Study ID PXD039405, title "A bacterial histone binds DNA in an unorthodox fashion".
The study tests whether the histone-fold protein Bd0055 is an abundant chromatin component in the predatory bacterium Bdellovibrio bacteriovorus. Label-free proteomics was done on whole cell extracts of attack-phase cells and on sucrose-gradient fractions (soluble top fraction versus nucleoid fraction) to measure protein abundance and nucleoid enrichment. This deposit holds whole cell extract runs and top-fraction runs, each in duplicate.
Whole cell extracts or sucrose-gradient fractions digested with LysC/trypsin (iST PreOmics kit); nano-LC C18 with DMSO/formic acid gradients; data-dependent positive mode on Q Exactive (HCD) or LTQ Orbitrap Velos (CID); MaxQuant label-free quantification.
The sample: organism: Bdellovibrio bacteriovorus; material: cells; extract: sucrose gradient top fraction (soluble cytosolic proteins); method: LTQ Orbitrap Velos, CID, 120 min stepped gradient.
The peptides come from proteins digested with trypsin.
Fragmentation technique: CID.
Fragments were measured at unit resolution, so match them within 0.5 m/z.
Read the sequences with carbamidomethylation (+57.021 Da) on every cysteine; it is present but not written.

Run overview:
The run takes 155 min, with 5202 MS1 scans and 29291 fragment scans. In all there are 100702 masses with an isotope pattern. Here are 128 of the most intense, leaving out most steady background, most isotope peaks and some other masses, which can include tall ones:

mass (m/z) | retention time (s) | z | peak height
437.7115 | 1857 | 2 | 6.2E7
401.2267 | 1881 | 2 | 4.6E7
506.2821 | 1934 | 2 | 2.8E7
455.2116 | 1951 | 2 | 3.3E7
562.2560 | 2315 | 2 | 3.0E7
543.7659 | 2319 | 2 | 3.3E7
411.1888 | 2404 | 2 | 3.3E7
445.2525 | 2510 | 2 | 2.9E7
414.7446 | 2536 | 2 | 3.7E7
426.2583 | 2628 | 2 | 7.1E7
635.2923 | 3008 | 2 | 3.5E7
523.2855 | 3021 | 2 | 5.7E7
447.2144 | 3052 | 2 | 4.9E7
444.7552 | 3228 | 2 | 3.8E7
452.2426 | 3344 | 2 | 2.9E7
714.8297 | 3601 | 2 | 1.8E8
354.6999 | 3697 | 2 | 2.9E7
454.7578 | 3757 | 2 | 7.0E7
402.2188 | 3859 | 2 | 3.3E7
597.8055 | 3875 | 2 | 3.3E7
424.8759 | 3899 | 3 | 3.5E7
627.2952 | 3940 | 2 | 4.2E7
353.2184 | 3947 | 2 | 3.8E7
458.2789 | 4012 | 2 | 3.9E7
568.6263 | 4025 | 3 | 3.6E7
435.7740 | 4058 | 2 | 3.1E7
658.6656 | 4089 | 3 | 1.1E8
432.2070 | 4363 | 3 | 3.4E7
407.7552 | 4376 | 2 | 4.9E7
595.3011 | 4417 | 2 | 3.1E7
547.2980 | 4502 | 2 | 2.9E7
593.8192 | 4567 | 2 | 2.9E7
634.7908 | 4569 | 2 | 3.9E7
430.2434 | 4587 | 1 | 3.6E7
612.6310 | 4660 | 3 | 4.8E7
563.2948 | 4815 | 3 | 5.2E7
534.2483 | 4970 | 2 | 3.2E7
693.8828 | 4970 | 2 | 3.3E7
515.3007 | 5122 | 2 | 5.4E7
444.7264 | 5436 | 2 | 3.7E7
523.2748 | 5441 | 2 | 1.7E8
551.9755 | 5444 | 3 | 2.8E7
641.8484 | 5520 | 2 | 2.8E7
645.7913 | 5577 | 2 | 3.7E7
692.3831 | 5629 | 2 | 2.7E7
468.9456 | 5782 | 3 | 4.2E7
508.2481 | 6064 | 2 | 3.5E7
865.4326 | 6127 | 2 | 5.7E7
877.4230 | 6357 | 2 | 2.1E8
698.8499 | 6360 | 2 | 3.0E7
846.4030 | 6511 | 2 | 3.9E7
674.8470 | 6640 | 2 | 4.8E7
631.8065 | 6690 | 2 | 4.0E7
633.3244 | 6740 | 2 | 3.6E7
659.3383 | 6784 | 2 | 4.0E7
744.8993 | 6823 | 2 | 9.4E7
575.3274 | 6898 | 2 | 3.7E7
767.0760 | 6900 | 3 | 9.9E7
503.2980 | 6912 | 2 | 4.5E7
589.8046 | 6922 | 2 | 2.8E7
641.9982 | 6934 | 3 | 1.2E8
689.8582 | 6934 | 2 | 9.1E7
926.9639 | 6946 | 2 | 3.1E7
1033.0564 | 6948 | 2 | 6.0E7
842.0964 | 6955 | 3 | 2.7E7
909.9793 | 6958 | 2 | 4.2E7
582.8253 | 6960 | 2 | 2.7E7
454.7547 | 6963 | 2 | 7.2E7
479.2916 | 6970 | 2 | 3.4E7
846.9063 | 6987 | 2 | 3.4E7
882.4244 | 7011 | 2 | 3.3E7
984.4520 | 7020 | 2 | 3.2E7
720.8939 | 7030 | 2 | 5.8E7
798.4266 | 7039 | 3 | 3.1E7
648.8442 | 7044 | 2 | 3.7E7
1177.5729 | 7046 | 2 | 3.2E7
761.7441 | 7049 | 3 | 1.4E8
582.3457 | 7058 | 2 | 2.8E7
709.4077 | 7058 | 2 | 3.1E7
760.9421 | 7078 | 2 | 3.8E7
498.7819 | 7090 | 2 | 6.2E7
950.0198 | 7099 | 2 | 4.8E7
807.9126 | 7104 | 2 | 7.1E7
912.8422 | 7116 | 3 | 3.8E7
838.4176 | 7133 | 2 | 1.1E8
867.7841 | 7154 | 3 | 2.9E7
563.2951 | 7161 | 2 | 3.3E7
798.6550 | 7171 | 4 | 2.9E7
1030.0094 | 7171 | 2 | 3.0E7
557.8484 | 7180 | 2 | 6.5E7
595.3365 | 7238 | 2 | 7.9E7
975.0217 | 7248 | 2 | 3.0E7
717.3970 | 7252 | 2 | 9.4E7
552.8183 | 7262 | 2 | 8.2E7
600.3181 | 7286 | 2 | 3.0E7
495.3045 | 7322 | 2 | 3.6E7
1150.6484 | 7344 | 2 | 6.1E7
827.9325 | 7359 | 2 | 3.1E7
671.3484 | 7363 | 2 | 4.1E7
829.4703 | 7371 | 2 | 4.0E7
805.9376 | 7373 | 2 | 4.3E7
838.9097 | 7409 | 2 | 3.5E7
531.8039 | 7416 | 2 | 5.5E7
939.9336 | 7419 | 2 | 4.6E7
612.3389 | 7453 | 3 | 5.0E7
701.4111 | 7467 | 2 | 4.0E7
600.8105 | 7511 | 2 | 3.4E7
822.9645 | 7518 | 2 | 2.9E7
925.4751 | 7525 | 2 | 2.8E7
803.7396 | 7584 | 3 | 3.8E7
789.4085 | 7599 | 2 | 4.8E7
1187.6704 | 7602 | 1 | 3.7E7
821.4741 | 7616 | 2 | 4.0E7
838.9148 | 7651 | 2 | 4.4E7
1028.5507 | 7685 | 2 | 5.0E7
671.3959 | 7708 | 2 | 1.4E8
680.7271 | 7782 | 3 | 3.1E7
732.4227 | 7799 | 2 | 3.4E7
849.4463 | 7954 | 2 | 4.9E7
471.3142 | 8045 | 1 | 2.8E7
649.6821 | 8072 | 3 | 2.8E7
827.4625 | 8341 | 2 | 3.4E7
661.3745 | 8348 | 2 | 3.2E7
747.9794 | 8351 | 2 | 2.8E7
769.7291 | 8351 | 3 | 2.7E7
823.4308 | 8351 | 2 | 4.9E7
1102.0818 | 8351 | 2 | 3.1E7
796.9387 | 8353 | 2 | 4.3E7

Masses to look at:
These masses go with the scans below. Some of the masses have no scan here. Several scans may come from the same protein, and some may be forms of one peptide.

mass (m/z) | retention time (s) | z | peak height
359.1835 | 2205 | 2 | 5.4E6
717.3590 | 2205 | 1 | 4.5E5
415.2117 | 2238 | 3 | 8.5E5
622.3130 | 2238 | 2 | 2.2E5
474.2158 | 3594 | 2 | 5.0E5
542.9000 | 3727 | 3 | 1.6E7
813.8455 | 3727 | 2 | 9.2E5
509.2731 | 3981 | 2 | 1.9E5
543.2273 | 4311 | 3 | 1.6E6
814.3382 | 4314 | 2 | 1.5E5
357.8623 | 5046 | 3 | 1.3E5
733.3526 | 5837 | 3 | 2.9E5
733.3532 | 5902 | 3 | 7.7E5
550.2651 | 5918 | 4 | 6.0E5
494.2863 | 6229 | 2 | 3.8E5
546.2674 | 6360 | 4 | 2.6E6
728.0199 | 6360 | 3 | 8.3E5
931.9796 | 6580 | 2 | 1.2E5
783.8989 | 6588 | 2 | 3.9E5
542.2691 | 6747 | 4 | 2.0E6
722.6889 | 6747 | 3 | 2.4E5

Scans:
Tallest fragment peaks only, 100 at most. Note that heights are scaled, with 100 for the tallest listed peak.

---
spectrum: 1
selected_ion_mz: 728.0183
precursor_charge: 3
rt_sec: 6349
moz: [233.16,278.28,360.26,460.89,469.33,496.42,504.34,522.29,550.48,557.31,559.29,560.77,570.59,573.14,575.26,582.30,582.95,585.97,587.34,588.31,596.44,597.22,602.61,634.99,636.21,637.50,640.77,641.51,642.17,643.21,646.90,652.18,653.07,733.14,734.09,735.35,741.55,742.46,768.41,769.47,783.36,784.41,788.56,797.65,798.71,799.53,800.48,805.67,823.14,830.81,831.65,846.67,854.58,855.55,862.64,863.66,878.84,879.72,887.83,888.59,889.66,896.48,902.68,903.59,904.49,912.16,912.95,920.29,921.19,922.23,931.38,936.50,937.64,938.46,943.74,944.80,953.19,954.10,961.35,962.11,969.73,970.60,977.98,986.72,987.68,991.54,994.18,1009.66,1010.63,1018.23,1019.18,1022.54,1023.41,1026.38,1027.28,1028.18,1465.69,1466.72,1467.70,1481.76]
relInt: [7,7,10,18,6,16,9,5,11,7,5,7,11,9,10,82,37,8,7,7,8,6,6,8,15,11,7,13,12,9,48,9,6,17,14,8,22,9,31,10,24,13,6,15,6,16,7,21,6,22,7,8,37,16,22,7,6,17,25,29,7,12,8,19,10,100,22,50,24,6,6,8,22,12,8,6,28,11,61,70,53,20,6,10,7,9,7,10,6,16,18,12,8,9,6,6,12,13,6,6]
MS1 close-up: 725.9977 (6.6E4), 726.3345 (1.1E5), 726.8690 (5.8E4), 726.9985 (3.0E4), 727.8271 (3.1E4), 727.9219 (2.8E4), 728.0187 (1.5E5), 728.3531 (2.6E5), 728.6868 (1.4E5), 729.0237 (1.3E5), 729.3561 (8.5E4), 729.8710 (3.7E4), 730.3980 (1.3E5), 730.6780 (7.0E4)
Peptide candidates:
* M(+15.99)LVDNKPFTEAHFNLMMK, probability 99%
Protein: Uncharacterized protein (Bd0644, Q6MQ41)
Peak annotations: 233.16: a2, 360.26: b3, 460.89: y7 2+, 496.42: y8 2+, 522.29: y4, 560.77: y9 2+, 587.34: b10-H2O 2+, 596.44: b10 2+, 636.21: y5, 641.51: y16 3+, 733.14: y12 2+, 783.36: y6, 784.41: y6 isotope, 797.65: y13 2+, 830.81: b14 2+, 854.58: y14 2+, 887.83: b15 2+, 912.16: y15 2+, 920.29: y7, 921.19: y7 isotope, 961.35: b8 or y16 2+, 991.54: y8, 1018.23: y17 2+ or b17 2+, 1465.69: y12, 1466.72: y12 isotope

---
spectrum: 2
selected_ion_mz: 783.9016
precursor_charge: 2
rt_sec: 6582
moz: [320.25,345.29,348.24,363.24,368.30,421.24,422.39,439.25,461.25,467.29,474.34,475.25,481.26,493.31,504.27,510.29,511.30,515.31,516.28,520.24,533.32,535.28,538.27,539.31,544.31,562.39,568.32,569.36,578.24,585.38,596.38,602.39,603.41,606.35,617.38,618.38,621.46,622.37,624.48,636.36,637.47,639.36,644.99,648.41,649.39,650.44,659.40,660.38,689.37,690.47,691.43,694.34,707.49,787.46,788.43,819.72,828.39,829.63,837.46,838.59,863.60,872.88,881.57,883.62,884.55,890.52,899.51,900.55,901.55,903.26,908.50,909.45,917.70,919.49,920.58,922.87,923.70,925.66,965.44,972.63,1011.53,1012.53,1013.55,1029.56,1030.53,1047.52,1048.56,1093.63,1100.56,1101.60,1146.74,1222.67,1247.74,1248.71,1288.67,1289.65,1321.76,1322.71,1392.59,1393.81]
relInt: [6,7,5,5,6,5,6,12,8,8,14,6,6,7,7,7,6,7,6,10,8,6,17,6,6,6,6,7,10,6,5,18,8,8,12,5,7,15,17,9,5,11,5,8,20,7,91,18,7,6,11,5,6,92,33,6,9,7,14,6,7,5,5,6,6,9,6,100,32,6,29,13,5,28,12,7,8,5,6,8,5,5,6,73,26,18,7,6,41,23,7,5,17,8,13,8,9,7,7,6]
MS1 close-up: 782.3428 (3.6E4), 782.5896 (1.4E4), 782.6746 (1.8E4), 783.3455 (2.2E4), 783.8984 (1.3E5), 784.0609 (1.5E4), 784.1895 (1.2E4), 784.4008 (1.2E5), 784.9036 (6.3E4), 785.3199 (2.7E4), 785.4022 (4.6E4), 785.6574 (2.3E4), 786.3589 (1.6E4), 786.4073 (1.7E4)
Peptide candidates:
* YGVFAEIGAGQEVAR, probability 99%
Protein: Nicotinate-nucleotide adenylyltransferase (Bd2547, Q6MK64)
Peak annotations: 320.25: b3, 345.29: y3, 439.25: a4, 467.29: b4, 474.34: y4, 475.25: y4 isotope, 510.29: a5, 515.31: y10 2+, 520.24: b5-H2O, 538.27: b5, 539.31: b5 isotope, 585.38: y5-NH3, 602.39: y5, 603.41: y5 isotope, 624.48: y12 2+, 639.36: a6, 649.39: b6-H2O, 650.44: b6-H2O isotope, 659.40: y6, 660.38: y6 isotope, 787.46: y8, 788.43: y8 isotope, 837.46: b8, 838.59: b8 isotope, 890.52: b9-H2O, 900.55: y9, 901.55: y9 isotope, 908.50: b9, 909.45: b9 isotope, 965.44: b10, 1011.53: y10-H2O, 1012.53: y10-NH3, 1029.56: y10, 1030.53: y10 isotope, 1093.63: b11, 1100.56: y11, 1101.60: y11 isotope, 1222.67: b12, 1247.74: y12, 1248.71: y12 isotope, 1321.76: b13, 1322.71: b13 isotope

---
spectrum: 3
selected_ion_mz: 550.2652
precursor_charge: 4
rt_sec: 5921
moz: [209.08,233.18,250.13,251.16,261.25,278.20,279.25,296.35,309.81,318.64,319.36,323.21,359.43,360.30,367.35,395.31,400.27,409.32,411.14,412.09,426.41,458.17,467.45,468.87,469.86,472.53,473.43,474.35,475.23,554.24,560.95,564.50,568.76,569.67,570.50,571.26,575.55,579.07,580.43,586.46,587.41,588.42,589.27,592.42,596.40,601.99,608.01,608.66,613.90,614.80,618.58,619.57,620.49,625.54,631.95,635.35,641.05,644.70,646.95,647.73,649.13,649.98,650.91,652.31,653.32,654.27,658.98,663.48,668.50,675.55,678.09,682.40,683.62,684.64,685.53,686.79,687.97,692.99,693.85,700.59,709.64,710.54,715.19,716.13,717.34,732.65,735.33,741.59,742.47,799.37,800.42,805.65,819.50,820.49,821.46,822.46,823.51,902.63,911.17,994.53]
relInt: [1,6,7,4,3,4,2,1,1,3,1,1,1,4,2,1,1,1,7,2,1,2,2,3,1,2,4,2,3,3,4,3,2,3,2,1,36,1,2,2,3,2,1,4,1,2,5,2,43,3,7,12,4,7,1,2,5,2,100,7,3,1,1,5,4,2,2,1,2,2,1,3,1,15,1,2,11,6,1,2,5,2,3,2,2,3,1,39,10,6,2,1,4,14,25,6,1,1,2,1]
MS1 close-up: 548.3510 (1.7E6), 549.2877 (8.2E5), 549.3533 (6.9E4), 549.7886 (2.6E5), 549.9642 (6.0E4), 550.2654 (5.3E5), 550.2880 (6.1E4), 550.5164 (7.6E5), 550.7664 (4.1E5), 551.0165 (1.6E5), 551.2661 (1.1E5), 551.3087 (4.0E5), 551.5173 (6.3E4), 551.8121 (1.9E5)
Against scan 1, the neutral mass is about 16.00 Da heavier. Recurring here: that scan's b3. Shifted by that mass, divided by the ion's charge: that scan's y5 to 652.31, y6 to 799.37, y12 2+ to 741.59, y16 3+ to 646.95.
Peptide candidates:
* M(+15.99)LVDNKPFTEAHFNLM(+15.99)MK, probability 85%
* M(+15.99)LVDNKPFTEAHFNLMM(+15.99)K, probability 10%
Protein: Uncharacterized protein (Bd0644, Q6MQ41)
Peak annotations under the best match: 233.18: a2, 278.20: y2, 360.30: b3, 475.23: b4, 575.55: y14 3+, 613.90: y15 3+, 619.57: y10 2+, 646.95: y16 3+, 652.31: y5, 692.99: y11 2+, 741.59: y12 2+, 799.37: y6, 800.42: y6 isotope

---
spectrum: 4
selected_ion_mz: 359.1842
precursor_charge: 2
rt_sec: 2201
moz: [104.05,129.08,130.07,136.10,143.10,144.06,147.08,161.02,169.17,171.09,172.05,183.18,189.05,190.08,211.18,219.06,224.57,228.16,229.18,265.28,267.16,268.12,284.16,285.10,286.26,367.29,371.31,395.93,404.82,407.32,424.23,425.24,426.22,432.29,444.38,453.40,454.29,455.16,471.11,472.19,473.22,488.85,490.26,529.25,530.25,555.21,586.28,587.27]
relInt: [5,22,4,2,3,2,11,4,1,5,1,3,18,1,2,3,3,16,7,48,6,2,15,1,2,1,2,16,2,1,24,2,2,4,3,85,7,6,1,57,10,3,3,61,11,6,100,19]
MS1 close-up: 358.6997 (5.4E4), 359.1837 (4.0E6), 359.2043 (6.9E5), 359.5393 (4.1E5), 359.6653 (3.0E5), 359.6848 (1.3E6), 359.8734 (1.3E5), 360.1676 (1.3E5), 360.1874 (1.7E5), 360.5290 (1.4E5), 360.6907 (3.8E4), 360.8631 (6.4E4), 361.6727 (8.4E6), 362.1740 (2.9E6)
Peptide candidates:
* MGPADVK, probability 99%
Protein: Uncharacterized protein (Bd0644, Q6MQ41)
Peak annotations: 129.08: y1-H2O, 147.08: y1, 161.02: a2, 171.09: b2-H2O, 189.05: b2, 228.16: y2-H2O, 265.28: y5 2+, 432.29: y4, 472.19: b5, 473.22: b5 isotope, 529.25: y5, 530.25: y5 isotope, 586.28: y6, 587.27: y6 isotope

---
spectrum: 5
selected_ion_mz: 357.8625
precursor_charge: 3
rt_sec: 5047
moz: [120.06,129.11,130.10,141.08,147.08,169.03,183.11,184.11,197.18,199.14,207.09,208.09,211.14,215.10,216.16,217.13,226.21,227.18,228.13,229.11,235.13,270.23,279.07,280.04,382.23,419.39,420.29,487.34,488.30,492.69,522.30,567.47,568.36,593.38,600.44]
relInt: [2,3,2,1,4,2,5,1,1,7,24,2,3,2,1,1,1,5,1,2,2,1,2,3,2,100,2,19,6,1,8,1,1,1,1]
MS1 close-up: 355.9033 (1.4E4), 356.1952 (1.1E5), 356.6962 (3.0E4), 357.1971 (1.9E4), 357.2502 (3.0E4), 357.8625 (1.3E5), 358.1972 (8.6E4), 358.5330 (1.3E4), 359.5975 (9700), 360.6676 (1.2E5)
Peptide candidates:
* SFFPAPHLR, probability 98%
Protein: Nicotinate-nucleotide adenylyltransferase (Bd2547, Q6MK64)
Peak annotations: 207.09: a2, 280.04: y7 3+, 419.39: y7 2+, 522.30: y4

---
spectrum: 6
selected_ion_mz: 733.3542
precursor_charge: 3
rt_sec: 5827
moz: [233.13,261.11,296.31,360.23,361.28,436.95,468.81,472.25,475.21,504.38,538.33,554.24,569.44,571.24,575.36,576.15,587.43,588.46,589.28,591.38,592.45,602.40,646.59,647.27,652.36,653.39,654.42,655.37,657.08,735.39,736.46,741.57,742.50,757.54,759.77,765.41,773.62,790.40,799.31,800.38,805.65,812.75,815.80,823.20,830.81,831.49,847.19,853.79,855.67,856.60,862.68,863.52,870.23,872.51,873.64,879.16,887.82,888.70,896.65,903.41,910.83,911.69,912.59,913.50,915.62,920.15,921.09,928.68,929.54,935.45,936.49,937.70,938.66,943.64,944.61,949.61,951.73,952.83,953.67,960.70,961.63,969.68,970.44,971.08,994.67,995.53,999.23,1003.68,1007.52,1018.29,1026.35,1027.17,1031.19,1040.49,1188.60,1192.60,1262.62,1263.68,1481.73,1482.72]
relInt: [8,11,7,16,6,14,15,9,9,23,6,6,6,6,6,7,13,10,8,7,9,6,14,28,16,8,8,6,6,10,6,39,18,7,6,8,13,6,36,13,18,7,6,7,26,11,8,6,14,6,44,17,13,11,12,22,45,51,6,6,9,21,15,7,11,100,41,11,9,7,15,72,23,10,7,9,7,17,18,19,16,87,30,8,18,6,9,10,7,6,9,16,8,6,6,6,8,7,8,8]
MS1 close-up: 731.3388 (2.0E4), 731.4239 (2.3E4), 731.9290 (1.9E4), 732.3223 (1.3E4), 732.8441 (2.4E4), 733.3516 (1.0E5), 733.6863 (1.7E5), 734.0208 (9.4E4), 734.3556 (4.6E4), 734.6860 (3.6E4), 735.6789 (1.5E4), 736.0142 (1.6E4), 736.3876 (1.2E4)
Same neutral mass as scan 3, at another charge, but 2 min earlier. A modification may sit on another residue here, which would move the fragments between the two sites. Recurring here: that scan's b3, b4, y5, y6 and y12 2+.
Peptide candidates:
* M(+15.99)LVDNKPFTEAHFNLMM(+15.99)K, probability 65%
* M(+15.99)LVDNKPFTEAHFNLM(+15.99)MK, probability 35%
Protein: Uncharacterized protein (Bd0644, Q6MQ41)
Peak annotations under the best match: 233.13: a2, 261.11: b2, 360.23: b3, 468.81: y7 2+, 475.21: b4, 504.38: y8 2+, 538.33: y4, 571.24: b5-H2O, 587.43: b10-H2O 2+, 652.36: y5, 653.39: y5 isotope, 741.57: y12 2+, 799.31: y6, 800.38: y6 isotope, 805.65: y13 2+, 830.81: b14 2+, 862.68: y14 2+, 887.82: b15 2+, 920.15: y15 2+, 936.49: y7, 952.83: b16 2+, 969.68: y16 2+, 1007.52: y8, 1026.35: y17 2+ or b17 2+, 1262.62: b11, 1263.68: b11 isotope, 1481.73: y12, 1482.72: y12 isotope

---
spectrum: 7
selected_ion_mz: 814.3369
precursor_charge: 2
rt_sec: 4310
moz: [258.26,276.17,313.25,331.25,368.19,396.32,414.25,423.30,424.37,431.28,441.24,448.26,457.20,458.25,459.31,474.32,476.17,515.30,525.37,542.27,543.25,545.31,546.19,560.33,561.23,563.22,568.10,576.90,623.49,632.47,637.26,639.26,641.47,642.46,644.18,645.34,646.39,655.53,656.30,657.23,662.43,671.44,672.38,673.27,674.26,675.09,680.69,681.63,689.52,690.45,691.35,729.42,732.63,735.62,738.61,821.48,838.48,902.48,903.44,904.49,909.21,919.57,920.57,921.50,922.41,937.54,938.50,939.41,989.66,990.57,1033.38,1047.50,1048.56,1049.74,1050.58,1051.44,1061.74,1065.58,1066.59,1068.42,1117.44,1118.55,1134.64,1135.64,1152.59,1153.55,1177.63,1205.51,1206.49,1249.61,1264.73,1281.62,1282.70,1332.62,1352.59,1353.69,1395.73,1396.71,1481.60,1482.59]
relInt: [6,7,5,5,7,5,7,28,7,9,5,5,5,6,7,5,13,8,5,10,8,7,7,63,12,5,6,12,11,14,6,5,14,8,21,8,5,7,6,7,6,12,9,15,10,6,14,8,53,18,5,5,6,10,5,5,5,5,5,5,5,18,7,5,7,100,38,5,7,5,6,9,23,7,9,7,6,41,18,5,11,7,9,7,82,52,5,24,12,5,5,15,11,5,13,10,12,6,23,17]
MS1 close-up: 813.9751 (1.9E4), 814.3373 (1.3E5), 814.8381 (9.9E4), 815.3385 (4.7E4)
Peptide candidates:
* ACN(+0.98)ESQFTEHFEK, probability 95%
Protein: Uncharacterized protein (Bd0644, Q6MQ41)
Peak annotations: 258.26: y2-H2O, 276.17: y2, 423.30: y3, 424.37: y3 isotope, 448.26: a4, 458.25: b4-H2O, 459.31: b4-NH3, 476.17: b4, 542.27: y4-H2O, 545.31: b5-H2O, 546.19: b5-NH3, 560.33: y4, 561.23: y4 isotope, 563.22: b5, 576.90: y9 2+, 632.47: y10-H2O 2+, 641.47: y10 2+, 671.44: y5-H2O, 673.27: b6-H2O, 689.52: y5, 690.45: y5 isotope, 838.48: b7, 919.57: y7-H2O, 920.57: y7-H2O isotope, 922.41: b8-NH3, 937.54: y7, 938.50: y7 isotope, 939.41: b8, 1047.50: y8-H2O, 1048.56: y8-NH3, 1049.74: y8-NH3 isotope, 1065.58: y8, 1066.59: y8 isotope, 1068.42: b9, 1134.64: y9-H2O, 1152.59: y9, 1153.55: y9 isotope, 1205.51: b10, 1206.49: b10 isotope, 1281.62: y10, 1282.70: y10 isotope, 1352.59: b11, 1353.69: b11 isotope, 1481.60: b12, 1482.59: b12 isotope

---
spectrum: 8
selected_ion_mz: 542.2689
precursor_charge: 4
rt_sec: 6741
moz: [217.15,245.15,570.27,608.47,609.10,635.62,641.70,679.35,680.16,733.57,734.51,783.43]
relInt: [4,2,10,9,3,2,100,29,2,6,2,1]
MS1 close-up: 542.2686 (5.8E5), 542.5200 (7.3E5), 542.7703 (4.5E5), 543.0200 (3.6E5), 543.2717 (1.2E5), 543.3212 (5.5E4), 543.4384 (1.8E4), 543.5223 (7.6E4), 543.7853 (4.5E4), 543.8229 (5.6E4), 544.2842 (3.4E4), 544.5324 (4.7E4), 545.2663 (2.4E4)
Compared with scan 1, this peptide measures about 15.99 Da lighter. Recurring here: scan 1's y6, y12 2+ and y16 3+.
Peptide candidates:
* MLVDNKPFTEAHFNLMMK, probability 90%
Protein: Uncharacterized protein (Bd0644, Q6MQ41)
Peak annotations: 217.15: a2, 245.15: b2, 570.27: y14 3+, 608.47: y15 3+, 641.70: y16 3+, 679.35: y17 3+, 733.57: y12 2+, 783.43: y6

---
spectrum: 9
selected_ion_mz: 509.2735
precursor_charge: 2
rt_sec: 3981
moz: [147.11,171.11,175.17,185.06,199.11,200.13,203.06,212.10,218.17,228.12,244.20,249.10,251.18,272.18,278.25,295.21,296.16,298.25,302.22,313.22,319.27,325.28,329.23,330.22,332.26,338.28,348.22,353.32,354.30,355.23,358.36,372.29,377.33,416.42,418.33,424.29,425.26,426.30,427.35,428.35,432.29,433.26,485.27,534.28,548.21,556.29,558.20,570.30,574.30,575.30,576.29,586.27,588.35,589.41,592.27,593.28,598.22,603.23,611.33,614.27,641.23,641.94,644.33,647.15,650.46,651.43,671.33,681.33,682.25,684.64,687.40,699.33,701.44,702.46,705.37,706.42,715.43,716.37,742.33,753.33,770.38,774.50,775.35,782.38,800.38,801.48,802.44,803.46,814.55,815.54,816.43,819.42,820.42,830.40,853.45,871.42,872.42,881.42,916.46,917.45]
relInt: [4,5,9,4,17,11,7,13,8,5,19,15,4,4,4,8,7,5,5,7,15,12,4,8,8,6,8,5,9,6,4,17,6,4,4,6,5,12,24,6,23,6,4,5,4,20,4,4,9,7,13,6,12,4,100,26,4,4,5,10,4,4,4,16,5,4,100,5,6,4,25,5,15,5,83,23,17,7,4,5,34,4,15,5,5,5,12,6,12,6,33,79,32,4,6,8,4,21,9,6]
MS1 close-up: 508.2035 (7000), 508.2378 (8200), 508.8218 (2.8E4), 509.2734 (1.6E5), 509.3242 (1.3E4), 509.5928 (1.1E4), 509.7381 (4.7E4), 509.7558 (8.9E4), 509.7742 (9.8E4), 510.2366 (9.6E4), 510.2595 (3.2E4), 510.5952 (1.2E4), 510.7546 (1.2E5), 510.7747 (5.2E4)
Peptide candidates:
* TPNLCLTAK, probability 99%
Protein: Nicotinate-nucleotide adenylyltransferase (Bd2547, Q6MK64)
Peak annotations: 147.11: y1, 171.11: a2, 199.11: b2, 218.17: y2, 295.21: b3-H2O, 313.22: b3, 319.27: y3, 426.30: b4, 432.29: y4, 433.26: y4 isotope, 574.30: y5-H2O, 586.27: b5, 592.27: y5, 593.28: y5 isotope, 681.33: b6-H2O, 687.40: y6-H2O, 699.33: b6, 705.37: y6, 706.42: y6 isotope, 782.38: b7-H2O, 800.38: b7, 802.44: y7-NH3, 803.46: y7-NH3 isotope, 819.42: y7, 820.42: y7 isotope, 853.45: b8-H2O, 871.42: b8, 872.42: b8 isotope, 916.46: y8, 917.45: y8 isotope

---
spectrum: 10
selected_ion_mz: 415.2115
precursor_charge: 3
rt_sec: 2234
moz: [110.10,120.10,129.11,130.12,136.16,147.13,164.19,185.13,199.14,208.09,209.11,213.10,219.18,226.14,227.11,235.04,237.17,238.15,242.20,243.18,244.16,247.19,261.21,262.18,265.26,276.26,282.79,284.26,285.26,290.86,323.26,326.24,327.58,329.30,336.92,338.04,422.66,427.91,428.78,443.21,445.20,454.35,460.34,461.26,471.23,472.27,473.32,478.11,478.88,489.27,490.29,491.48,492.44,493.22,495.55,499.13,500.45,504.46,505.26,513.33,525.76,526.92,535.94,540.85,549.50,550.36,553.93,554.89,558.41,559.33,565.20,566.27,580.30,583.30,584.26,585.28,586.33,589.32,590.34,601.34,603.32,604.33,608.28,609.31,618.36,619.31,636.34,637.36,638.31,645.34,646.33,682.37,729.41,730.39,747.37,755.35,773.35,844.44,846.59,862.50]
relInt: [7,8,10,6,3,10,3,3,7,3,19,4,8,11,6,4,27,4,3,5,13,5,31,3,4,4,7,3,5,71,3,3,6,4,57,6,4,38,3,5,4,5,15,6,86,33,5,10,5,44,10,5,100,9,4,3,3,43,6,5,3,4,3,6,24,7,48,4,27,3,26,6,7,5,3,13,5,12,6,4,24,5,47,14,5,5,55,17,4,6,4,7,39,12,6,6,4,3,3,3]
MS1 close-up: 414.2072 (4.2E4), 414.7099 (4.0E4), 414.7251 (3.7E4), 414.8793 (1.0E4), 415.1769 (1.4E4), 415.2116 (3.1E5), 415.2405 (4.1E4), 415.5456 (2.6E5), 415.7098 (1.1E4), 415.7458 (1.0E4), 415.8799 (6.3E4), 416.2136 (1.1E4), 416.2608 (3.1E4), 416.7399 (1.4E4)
Peptide candidates:
* HVYAHFVENK, probability 99%
Protein: Nicotinate-nucleotide adenylyltransferase (Bd2547, Q6MK64)
Peak annotations: 120.10: immonium F, 129.11: y1-H2O, 136.16: immonium Y, 147.13: y1, 209.11: a2, 237.17: b2, 243.18: y2-H2O, 244.16: y2-NH3, 261.21: y2, 336.92: y8 3+, 427.91: b7 2+, 471.23: b4, 472.27: b4 isotope, 489.27: y4, 490.29: y4 isotope, 492.44: b8 2+, 504.46: y8 2+, 549.50: b9 2+, 553.93: y9 2+, 608.28: b5, 609.31: b5 isotope, 636.34: y5, 637.36: y5 isotope, 755.35: b6, 773.35: y6, 844.44: y7

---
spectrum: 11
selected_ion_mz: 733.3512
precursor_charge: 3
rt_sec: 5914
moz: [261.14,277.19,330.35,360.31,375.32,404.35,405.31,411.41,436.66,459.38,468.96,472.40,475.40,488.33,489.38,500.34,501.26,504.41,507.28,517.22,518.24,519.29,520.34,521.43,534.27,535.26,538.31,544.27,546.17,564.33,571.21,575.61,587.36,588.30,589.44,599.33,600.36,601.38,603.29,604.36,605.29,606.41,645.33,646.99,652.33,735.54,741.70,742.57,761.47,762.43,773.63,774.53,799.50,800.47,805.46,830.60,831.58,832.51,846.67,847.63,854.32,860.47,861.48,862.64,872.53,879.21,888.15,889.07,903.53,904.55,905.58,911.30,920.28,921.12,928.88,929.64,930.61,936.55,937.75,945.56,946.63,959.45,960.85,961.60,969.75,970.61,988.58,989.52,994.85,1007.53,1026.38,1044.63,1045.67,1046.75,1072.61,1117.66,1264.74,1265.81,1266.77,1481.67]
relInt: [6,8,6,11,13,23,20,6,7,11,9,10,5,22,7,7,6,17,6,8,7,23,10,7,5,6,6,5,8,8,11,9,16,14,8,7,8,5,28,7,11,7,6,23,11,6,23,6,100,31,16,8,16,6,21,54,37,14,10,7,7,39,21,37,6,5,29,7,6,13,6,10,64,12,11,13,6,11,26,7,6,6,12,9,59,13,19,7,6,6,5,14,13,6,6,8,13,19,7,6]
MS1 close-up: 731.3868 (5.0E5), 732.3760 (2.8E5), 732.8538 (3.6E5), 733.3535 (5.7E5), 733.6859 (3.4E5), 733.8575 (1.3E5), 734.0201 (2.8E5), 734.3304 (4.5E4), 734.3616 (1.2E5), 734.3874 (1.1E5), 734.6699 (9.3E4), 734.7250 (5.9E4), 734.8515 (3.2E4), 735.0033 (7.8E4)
The same neutral mass as scan 3, in a different charge state and at about the same time. Recurring here: that scan's b3, b4, y5, y6, y12 2+, y14 3+ and y16 3+.
Peptide candidates:
* M(+15.99)LVDNKPFTEAHFNLM(+15.99)MK, probability 70%
* M(+15.99)LVDNKPFTEAHFNLMM(+15.99)K, probability 25%
Protein: Uncharacterized protein (Bd0644, Q6MQ41)
Peak annotations under the best match: 360.31: b3, 468.96: y7 2+, 475.40: b4, 504.41: y8 2+, 538.31: y4, 571.21: b5-H2O, 575.61: y14 3+, 587.36: b10-H2O 2+, 646.99: y16 3+, 652.33: y5, 741.70: y12 2+, 799.50: y6, 800.47: y6 isotope, 805.46: y13 2+, 830.60: b14 2+, 862.64: y14 2+, 920.28: y15 2+, 936.55: y7, 969.75: y16 2+, 1007.53: y8, 1481.67: y12

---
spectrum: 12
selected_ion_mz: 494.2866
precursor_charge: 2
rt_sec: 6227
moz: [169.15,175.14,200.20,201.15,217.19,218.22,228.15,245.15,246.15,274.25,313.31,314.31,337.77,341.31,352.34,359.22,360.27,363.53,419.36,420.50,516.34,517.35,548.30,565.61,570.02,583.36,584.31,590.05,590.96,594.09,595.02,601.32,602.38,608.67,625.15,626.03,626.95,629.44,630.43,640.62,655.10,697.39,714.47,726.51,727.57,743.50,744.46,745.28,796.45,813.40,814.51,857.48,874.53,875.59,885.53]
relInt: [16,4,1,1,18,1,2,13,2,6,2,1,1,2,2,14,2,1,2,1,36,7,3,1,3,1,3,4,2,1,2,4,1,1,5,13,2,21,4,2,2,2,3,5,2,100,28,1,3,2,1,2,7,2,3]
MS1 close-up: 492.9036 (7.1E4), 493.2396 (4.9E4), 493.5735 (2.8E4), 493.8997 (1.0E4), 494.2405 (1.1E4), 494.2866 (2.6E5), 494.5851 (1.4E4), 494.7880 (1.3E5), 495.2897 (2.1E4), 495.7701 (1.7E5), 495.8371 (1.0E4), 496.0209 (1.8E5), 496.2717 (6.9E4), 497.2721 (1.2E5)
Peptide candidates:
* LMNLELVR, probability 99%
Protein: Nicotinate-nucleotide adenylyltransferase (Bd2547, Q6MK64)
Peak annotations: 175.14: y1, 217.19: a2, 228.15: b2-NH3, 245.15: b2, 274.25: y2, 359.22: b3, 360.27: b3 isotope, 516.34: y4, 517.35: y4 isotope, 584.31: b5-NH3, 601.32: b5, 602.38: b5 isotope, 629.44: y5, 630.43: y5 isotope, 697.39: b6-NH3, 714.47: b6, 726.51: y6-NH3, 727.57: y6-NH3 isotope, 743.50: y6, 744.46: y6 isotope, 796.45: b7-NH3, 813.40: b7, 814.51: b7 isotope, 874.53: y7, 875.59: y7 isotope

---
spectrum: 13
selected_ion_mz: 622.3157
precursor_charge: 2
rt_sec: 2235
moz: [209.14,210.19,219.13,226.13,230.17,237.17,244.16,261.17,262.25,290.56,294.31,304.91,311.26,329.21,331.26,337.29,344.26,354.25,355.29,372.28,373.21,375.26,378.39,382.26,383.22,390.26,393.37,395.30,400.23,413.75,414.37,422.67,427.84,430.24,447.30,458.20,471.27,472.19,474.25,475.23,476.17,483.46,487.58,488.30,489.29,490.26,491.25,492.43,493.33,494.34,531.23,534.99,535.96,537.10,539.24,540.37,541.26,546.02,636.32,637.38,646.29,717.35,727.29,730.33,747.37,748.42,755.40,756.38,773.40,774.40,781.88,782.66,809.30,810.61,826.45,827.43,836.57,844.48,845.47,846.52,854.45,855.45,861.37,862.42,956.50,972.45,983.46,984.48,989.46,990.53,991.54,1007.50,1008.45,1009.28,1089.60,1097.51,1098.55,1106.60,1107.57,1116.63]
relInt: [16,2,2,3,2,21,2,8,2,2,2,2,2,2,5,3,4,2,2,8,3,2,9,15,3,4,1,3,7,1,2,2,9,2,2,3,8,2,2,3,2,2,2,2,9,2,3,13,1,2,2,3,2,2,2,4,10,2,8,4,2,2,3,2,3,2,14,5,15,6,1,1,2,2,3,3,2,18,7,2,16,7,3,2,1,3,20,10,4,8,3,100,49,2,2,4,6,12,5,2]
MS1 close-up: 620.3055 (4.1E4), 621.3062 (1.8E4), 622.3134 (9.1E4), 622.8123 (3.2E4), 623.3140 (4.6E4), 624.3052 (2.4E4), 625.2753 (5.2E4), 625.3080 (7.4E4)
Same neutral mass as scan 10, at another charge and at about the same time. Shared peaks include scan 10's b6, b7 2+, b8 2+, y2, y4, y5, y6 and y7.
Peptide candidates:
* HVYAHFVENK, probability 99%
Protein: Nicotinate-nucleotide adenylyltransferase (Bd2547, Q6MK64)
Peak annotations: 209.14: a2, 237.17: b2, 244.16: y2-NH3, 261.17: y2, 372.28: a3 or y3-H2O, 378.39: b6 2+ or y6-H2O 2+, 382.26: b3-H2O, 390.26: y3, 400.23: b3, 427.84: b7 2+, 489.29: y4, 490.26: y4 isotope, 492.43: b8 2+, 636.32: y5, 637.38: y5 isotope, 755.40: b6, 773.40: y6, 774.40: y6 isotope, 827.43: y7-NH3, 844.48: y7, 845.47: y7 isotope, 854.45: b7, 855.45: b7 isotope, 983.46: b8, 984.48: b8 isotope, 989.46: y8-H2O, 990.53: y8-NH3, 991.54: y8-NH3 isotope, 1007.50: y8, 1008.45: y8 isotope, 1089.60: y9-NH3, 1097.51: b9, 1106.60: y9, 1107.57: y9 isotope

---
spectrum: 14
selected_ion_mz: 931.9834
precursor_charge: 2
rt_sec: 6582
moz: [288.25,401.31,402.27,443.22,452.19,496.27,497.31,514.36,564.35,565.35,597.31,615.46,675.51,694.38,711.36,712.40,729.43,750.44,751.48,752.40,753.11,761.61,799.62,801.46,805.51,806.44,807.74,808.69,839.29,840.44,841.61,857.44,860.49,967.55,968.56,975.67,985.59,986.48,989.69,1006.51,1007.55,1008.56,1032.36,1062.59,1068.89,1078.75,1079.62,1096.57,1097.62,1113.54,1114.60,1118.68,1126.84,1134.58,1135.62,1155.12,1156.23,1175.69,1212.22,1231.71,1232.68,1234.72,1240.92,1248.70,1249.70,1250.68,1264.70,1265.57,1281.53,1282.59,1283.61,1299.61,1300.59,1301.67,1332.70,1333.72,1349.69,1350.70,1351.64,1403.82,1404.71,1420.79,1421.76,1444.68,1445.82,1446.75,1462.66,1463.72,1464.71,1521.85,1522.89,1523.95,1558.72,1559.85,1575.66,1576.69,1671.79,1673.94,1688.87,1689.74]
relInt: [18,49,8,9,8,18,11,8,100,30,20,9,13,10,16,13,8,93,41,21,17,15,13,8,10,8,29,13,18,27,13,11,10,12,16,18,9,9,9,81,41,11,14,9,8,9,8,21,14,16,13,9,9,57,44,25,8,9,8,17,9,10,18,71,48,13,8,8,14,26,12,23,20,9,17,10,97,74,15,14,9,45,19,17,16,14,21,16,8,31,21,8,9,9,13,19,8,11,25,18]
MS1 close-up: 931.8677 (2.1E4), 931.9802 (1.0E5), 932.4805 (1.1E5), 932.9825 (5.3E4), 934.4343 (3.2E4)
Peptide candidates:
* GGVQTATNQQQWYILR, probability 90%
Protein: PilZ domain-containing protein (Bd1482, Q6MMY7)
Peak annotations: 288.25: y2, 401.31: y3, 402.27: y3 isotope, 443.22: b5, 496.27: b6-H2O, 514.36: b6, 564.35: y4, 565.35: y4 isotope, 597.31: b7-H2O, 615.46: b7, 675.51: y10 2+, 711.36: b8-H2O, 729.43: b8, 750.44: y5, 751.48: y5 isotope, 761.61: y12 2+, 840.44: b9-NH3, 841.61: b9-NH3 isotope, 857.44: b9, 860.49: y6-H2O, 967.55: b10-H2O, 985.59: b10, 1006.51: y7, 1007.55: y7 isotope, 1096.57: b11-NH3, 1097.62: b11-NH3 isotope, 1113.54: b11, 1114.60: b11 isotope, 1134.58: y8, 1135.62: y8 isotope, 1248.70: y9, 1249.70: y9 isotope, 1281.53: b12-H2O, 1282.59: b12-NH3, 1283.61: b12-NH3 isotope, 1299.61: b12, 1300.59: b12 isotope, 1332.70: y10-NH3, 1333.72: y10-NH3 isotope, 1349.69: y10, 1350.70: y10 isotope, 1420.79: y11, 1421.76: y11 isotope, 1444.68: b13-H2O, 1445.82: b13-H2O isotope, 1462.66: b13, 1463.72: b13 isotope, 1521.85: y12, 1522.89: y12 isotope, 1558.72: b14-NH3, 1559.85: b14-NH3 isotope, 1575.66: b14, 1671.79: b15-NH3, 1688.87: b15, 1689.74: b15 isotope

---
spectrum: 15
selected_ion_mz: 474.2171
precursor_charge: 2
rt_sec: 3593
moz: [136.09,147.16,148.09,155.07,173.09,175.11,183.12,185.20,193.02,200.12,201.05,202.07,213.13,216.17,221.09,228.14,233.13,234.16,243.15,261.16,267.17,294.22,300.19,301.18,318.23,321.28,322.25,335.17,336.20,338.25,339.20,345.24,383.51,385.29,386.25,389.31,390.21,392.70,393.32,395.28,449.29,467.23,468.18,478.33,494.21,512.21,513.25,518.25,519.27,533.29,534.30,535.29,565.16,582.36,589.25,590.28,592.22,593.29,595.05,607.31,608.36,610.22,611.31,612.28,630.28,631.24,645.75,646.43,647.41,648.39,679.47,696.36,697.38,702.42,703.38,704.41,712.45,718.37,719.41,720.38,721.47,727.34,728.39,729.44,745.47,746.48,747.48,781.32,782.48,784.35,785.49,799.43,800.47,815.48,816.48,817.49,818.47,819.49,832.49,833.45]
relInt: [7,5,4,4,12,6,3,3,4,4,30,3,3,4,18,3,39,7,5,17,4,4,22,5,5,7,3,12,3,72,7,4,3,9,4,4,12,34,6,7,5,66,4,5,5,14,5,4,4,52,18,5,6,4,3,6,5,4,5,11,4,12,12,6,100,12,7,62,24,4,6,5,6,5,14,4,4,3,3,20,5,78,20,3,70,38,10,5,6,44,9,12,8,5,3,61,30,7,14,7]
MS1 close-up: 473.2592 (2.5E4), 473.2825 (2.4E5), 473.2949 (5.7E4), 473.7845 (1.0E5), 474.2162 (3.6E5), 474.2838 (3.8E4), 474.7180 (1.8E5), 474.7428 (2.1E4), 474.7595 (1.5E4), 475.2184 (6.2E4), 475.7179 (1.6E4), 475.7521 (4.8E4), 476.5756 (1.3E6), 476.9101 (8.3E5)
Peptide candidates:
* YGPYEYR, probability 99%
Protein: PilZ domain-containing protein (Bd1482, Q6MMY7)
Peak annotations: 175.11: y1, 193.02: a2, 221.09: b2, 300.19: b3-H2O, 318.23: b3, 338.25: y2, 392.70: y6 2+, 467.23: y3, 468.18: y3 isotope, 592.22: b5-H2O, 610.22: b5, 630.28: y4, 631.24: y4 isotope, 727.34: y5, 728.39: y5 isotope, 784.35: y6, 785.49: y6 isotope

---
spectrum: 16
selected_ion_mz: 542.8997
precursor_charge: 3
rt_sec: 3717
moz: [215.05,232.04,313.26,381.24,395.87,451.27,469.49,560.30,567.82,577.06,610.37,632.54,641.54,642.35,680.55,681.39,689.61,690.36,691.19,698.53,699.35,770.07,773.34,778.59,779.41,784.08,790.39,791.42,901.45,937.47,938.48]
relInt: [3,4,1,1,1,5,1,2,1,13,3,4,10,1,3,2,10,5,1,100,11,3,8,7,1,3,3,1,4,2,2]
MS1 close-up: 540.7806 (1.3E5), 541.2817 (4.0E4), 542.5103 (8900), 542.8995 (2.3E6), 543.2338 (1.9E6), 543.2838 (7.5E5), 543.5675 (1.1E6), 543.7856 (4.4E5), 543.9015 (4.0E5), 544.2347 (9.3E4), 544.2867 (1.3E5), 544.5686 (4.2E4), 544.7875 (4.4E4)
Relative to scan 7, the neutral mass is about 0.98 Da lighter. Shared peaks include scan 7's y7, y9 2+ and y10 2+.
Peptide candidates:
* ACNESQFTEHFEK, probability 99%
Protein: Uncharacterized protein (Bd0644, Q6MQ41)
Peak annotations: 232.04: b2, 577.06: y9 2+, 632.54: y10-H2O 2+, 641.54: y10 2+, 689.61: y11-H2O 2+ or y5, 690.36: b6, 691.19: b6 isotope, 698.53: y11 2+, 773.34: y6-NH3, 778.59: y12 2+, 790.39: y6, 791.42: y6 isotope, 937.47: y7

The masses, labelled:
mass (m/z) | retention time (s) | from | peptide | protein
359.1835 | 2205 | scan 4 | MGPADVK | Uncharacterized protein (Q6MQ41)
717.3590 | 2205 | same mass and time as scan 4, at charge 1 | MGPADVK | Uncharacterized protein (Q6MQ41)
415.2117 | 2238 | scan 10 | HVYAHFVENK | Nicotinate-nucleotide adenylyltransferase (Q6MK64)
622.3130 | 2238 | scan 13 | HVYAHFVENK | Nicotinate-nucleotide adenylyltransferase (Q6MK64)
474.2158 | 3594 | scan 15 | YGPYEYR | PilZ domain-containing protein (Q6MMY7)
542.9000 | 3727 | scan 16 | ACNESQFTEHFEK | Uncharacterized protein (Q6MQ41)
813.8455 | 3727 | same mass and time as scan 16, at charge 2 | ACNESQFTEHFEK | Uncharacterized protein (Q6MQ41)
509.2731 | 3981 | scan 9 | TPNLCLTAK | Nicotinate-nucleotide adenylyltransferase (Q6MK64)
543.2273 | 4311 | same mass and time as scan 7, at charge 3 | ACN(+0.98)ESQFTEHFEK | Uncharacterized protein (Q6MQ41)
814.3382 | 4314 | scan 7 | ACN(+0.98)ESQFTEHFEK | Uncharacterized protein (Q6MQ41)
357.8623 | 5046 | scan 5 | SFFPAPHLR | Nicotinate-nucleotide adenylyltransferase (Q6MK64)
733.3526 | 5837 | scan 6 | M(+15.99)LVDNKPFTEAHFNLMM(+15.99)K (site uncertain) | Uncharacterized protein (Q6MQ41)
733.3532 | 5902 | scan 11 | M(+15.99)LVDNKPFTEAHFNLM(+15.99)MK (site uncertain) | Uncharacterized protein (Q6MQ41)
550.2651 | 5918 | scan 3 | M(+15.99)LVDNKPFTEAHFNLM(+15.99)MK (site uncertain) | Uncharacterized protein (Q6MQ41)
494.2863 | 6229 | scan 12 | LMNLELVR | Nicotinate-nucleotide adenylyltransferase (Q6MK64)
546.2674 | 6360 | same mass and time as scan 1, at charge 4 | M(+15.99)LVDNKPFTEAHFNLMMK | Uncharacterized protein (Q6MQ41)
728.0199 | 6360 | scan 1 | M(+15.99)LVDNKPFTEAHFNLMMK | Uncharacterized protein (Q6MQ41)
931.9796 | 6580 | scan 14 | GGVQTATNQQQWYILR | PilZ domain-containing protein (Q6MMY7)
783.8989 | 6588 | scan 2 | YGVFAEIGAGQEVAR | Nicotinate-nucleotide adenylyltransferase (Q6MK64)
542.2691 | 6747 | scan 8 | MLVDNKPFTEAHFNLMMK | Uncharacterized protein (Q6MQ41)
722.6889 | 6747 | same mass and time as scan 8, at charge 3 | MLVDNKPFTEAHFNLMMK | Uncharacterized protein (Q6MQ41)

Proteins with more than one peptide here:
- Scans 1, 3, 4, 6, 7, 8, 11 and 16: 3 peptides of Uncharacterized protein (Bd0644, Q6MQ41). These scans cover residues 70-87, 91-103 and 111-117 of its 145 residues.
- Scans 2, 5, 9, 10, 12 and 13: 5 peptides of Nicotinate-nucleotide adenylyltransferase (Bd2547, Q6MK64). These scans cover residues 22-36, 211-218 and 389-416 of its 468 residues.
- Scans 14 and 15: 2 peptides of PilZ domain-containing protein (Bd1482, Q6MMY7). These scans cover residues 2-17 and 22-28 of its 206 residues.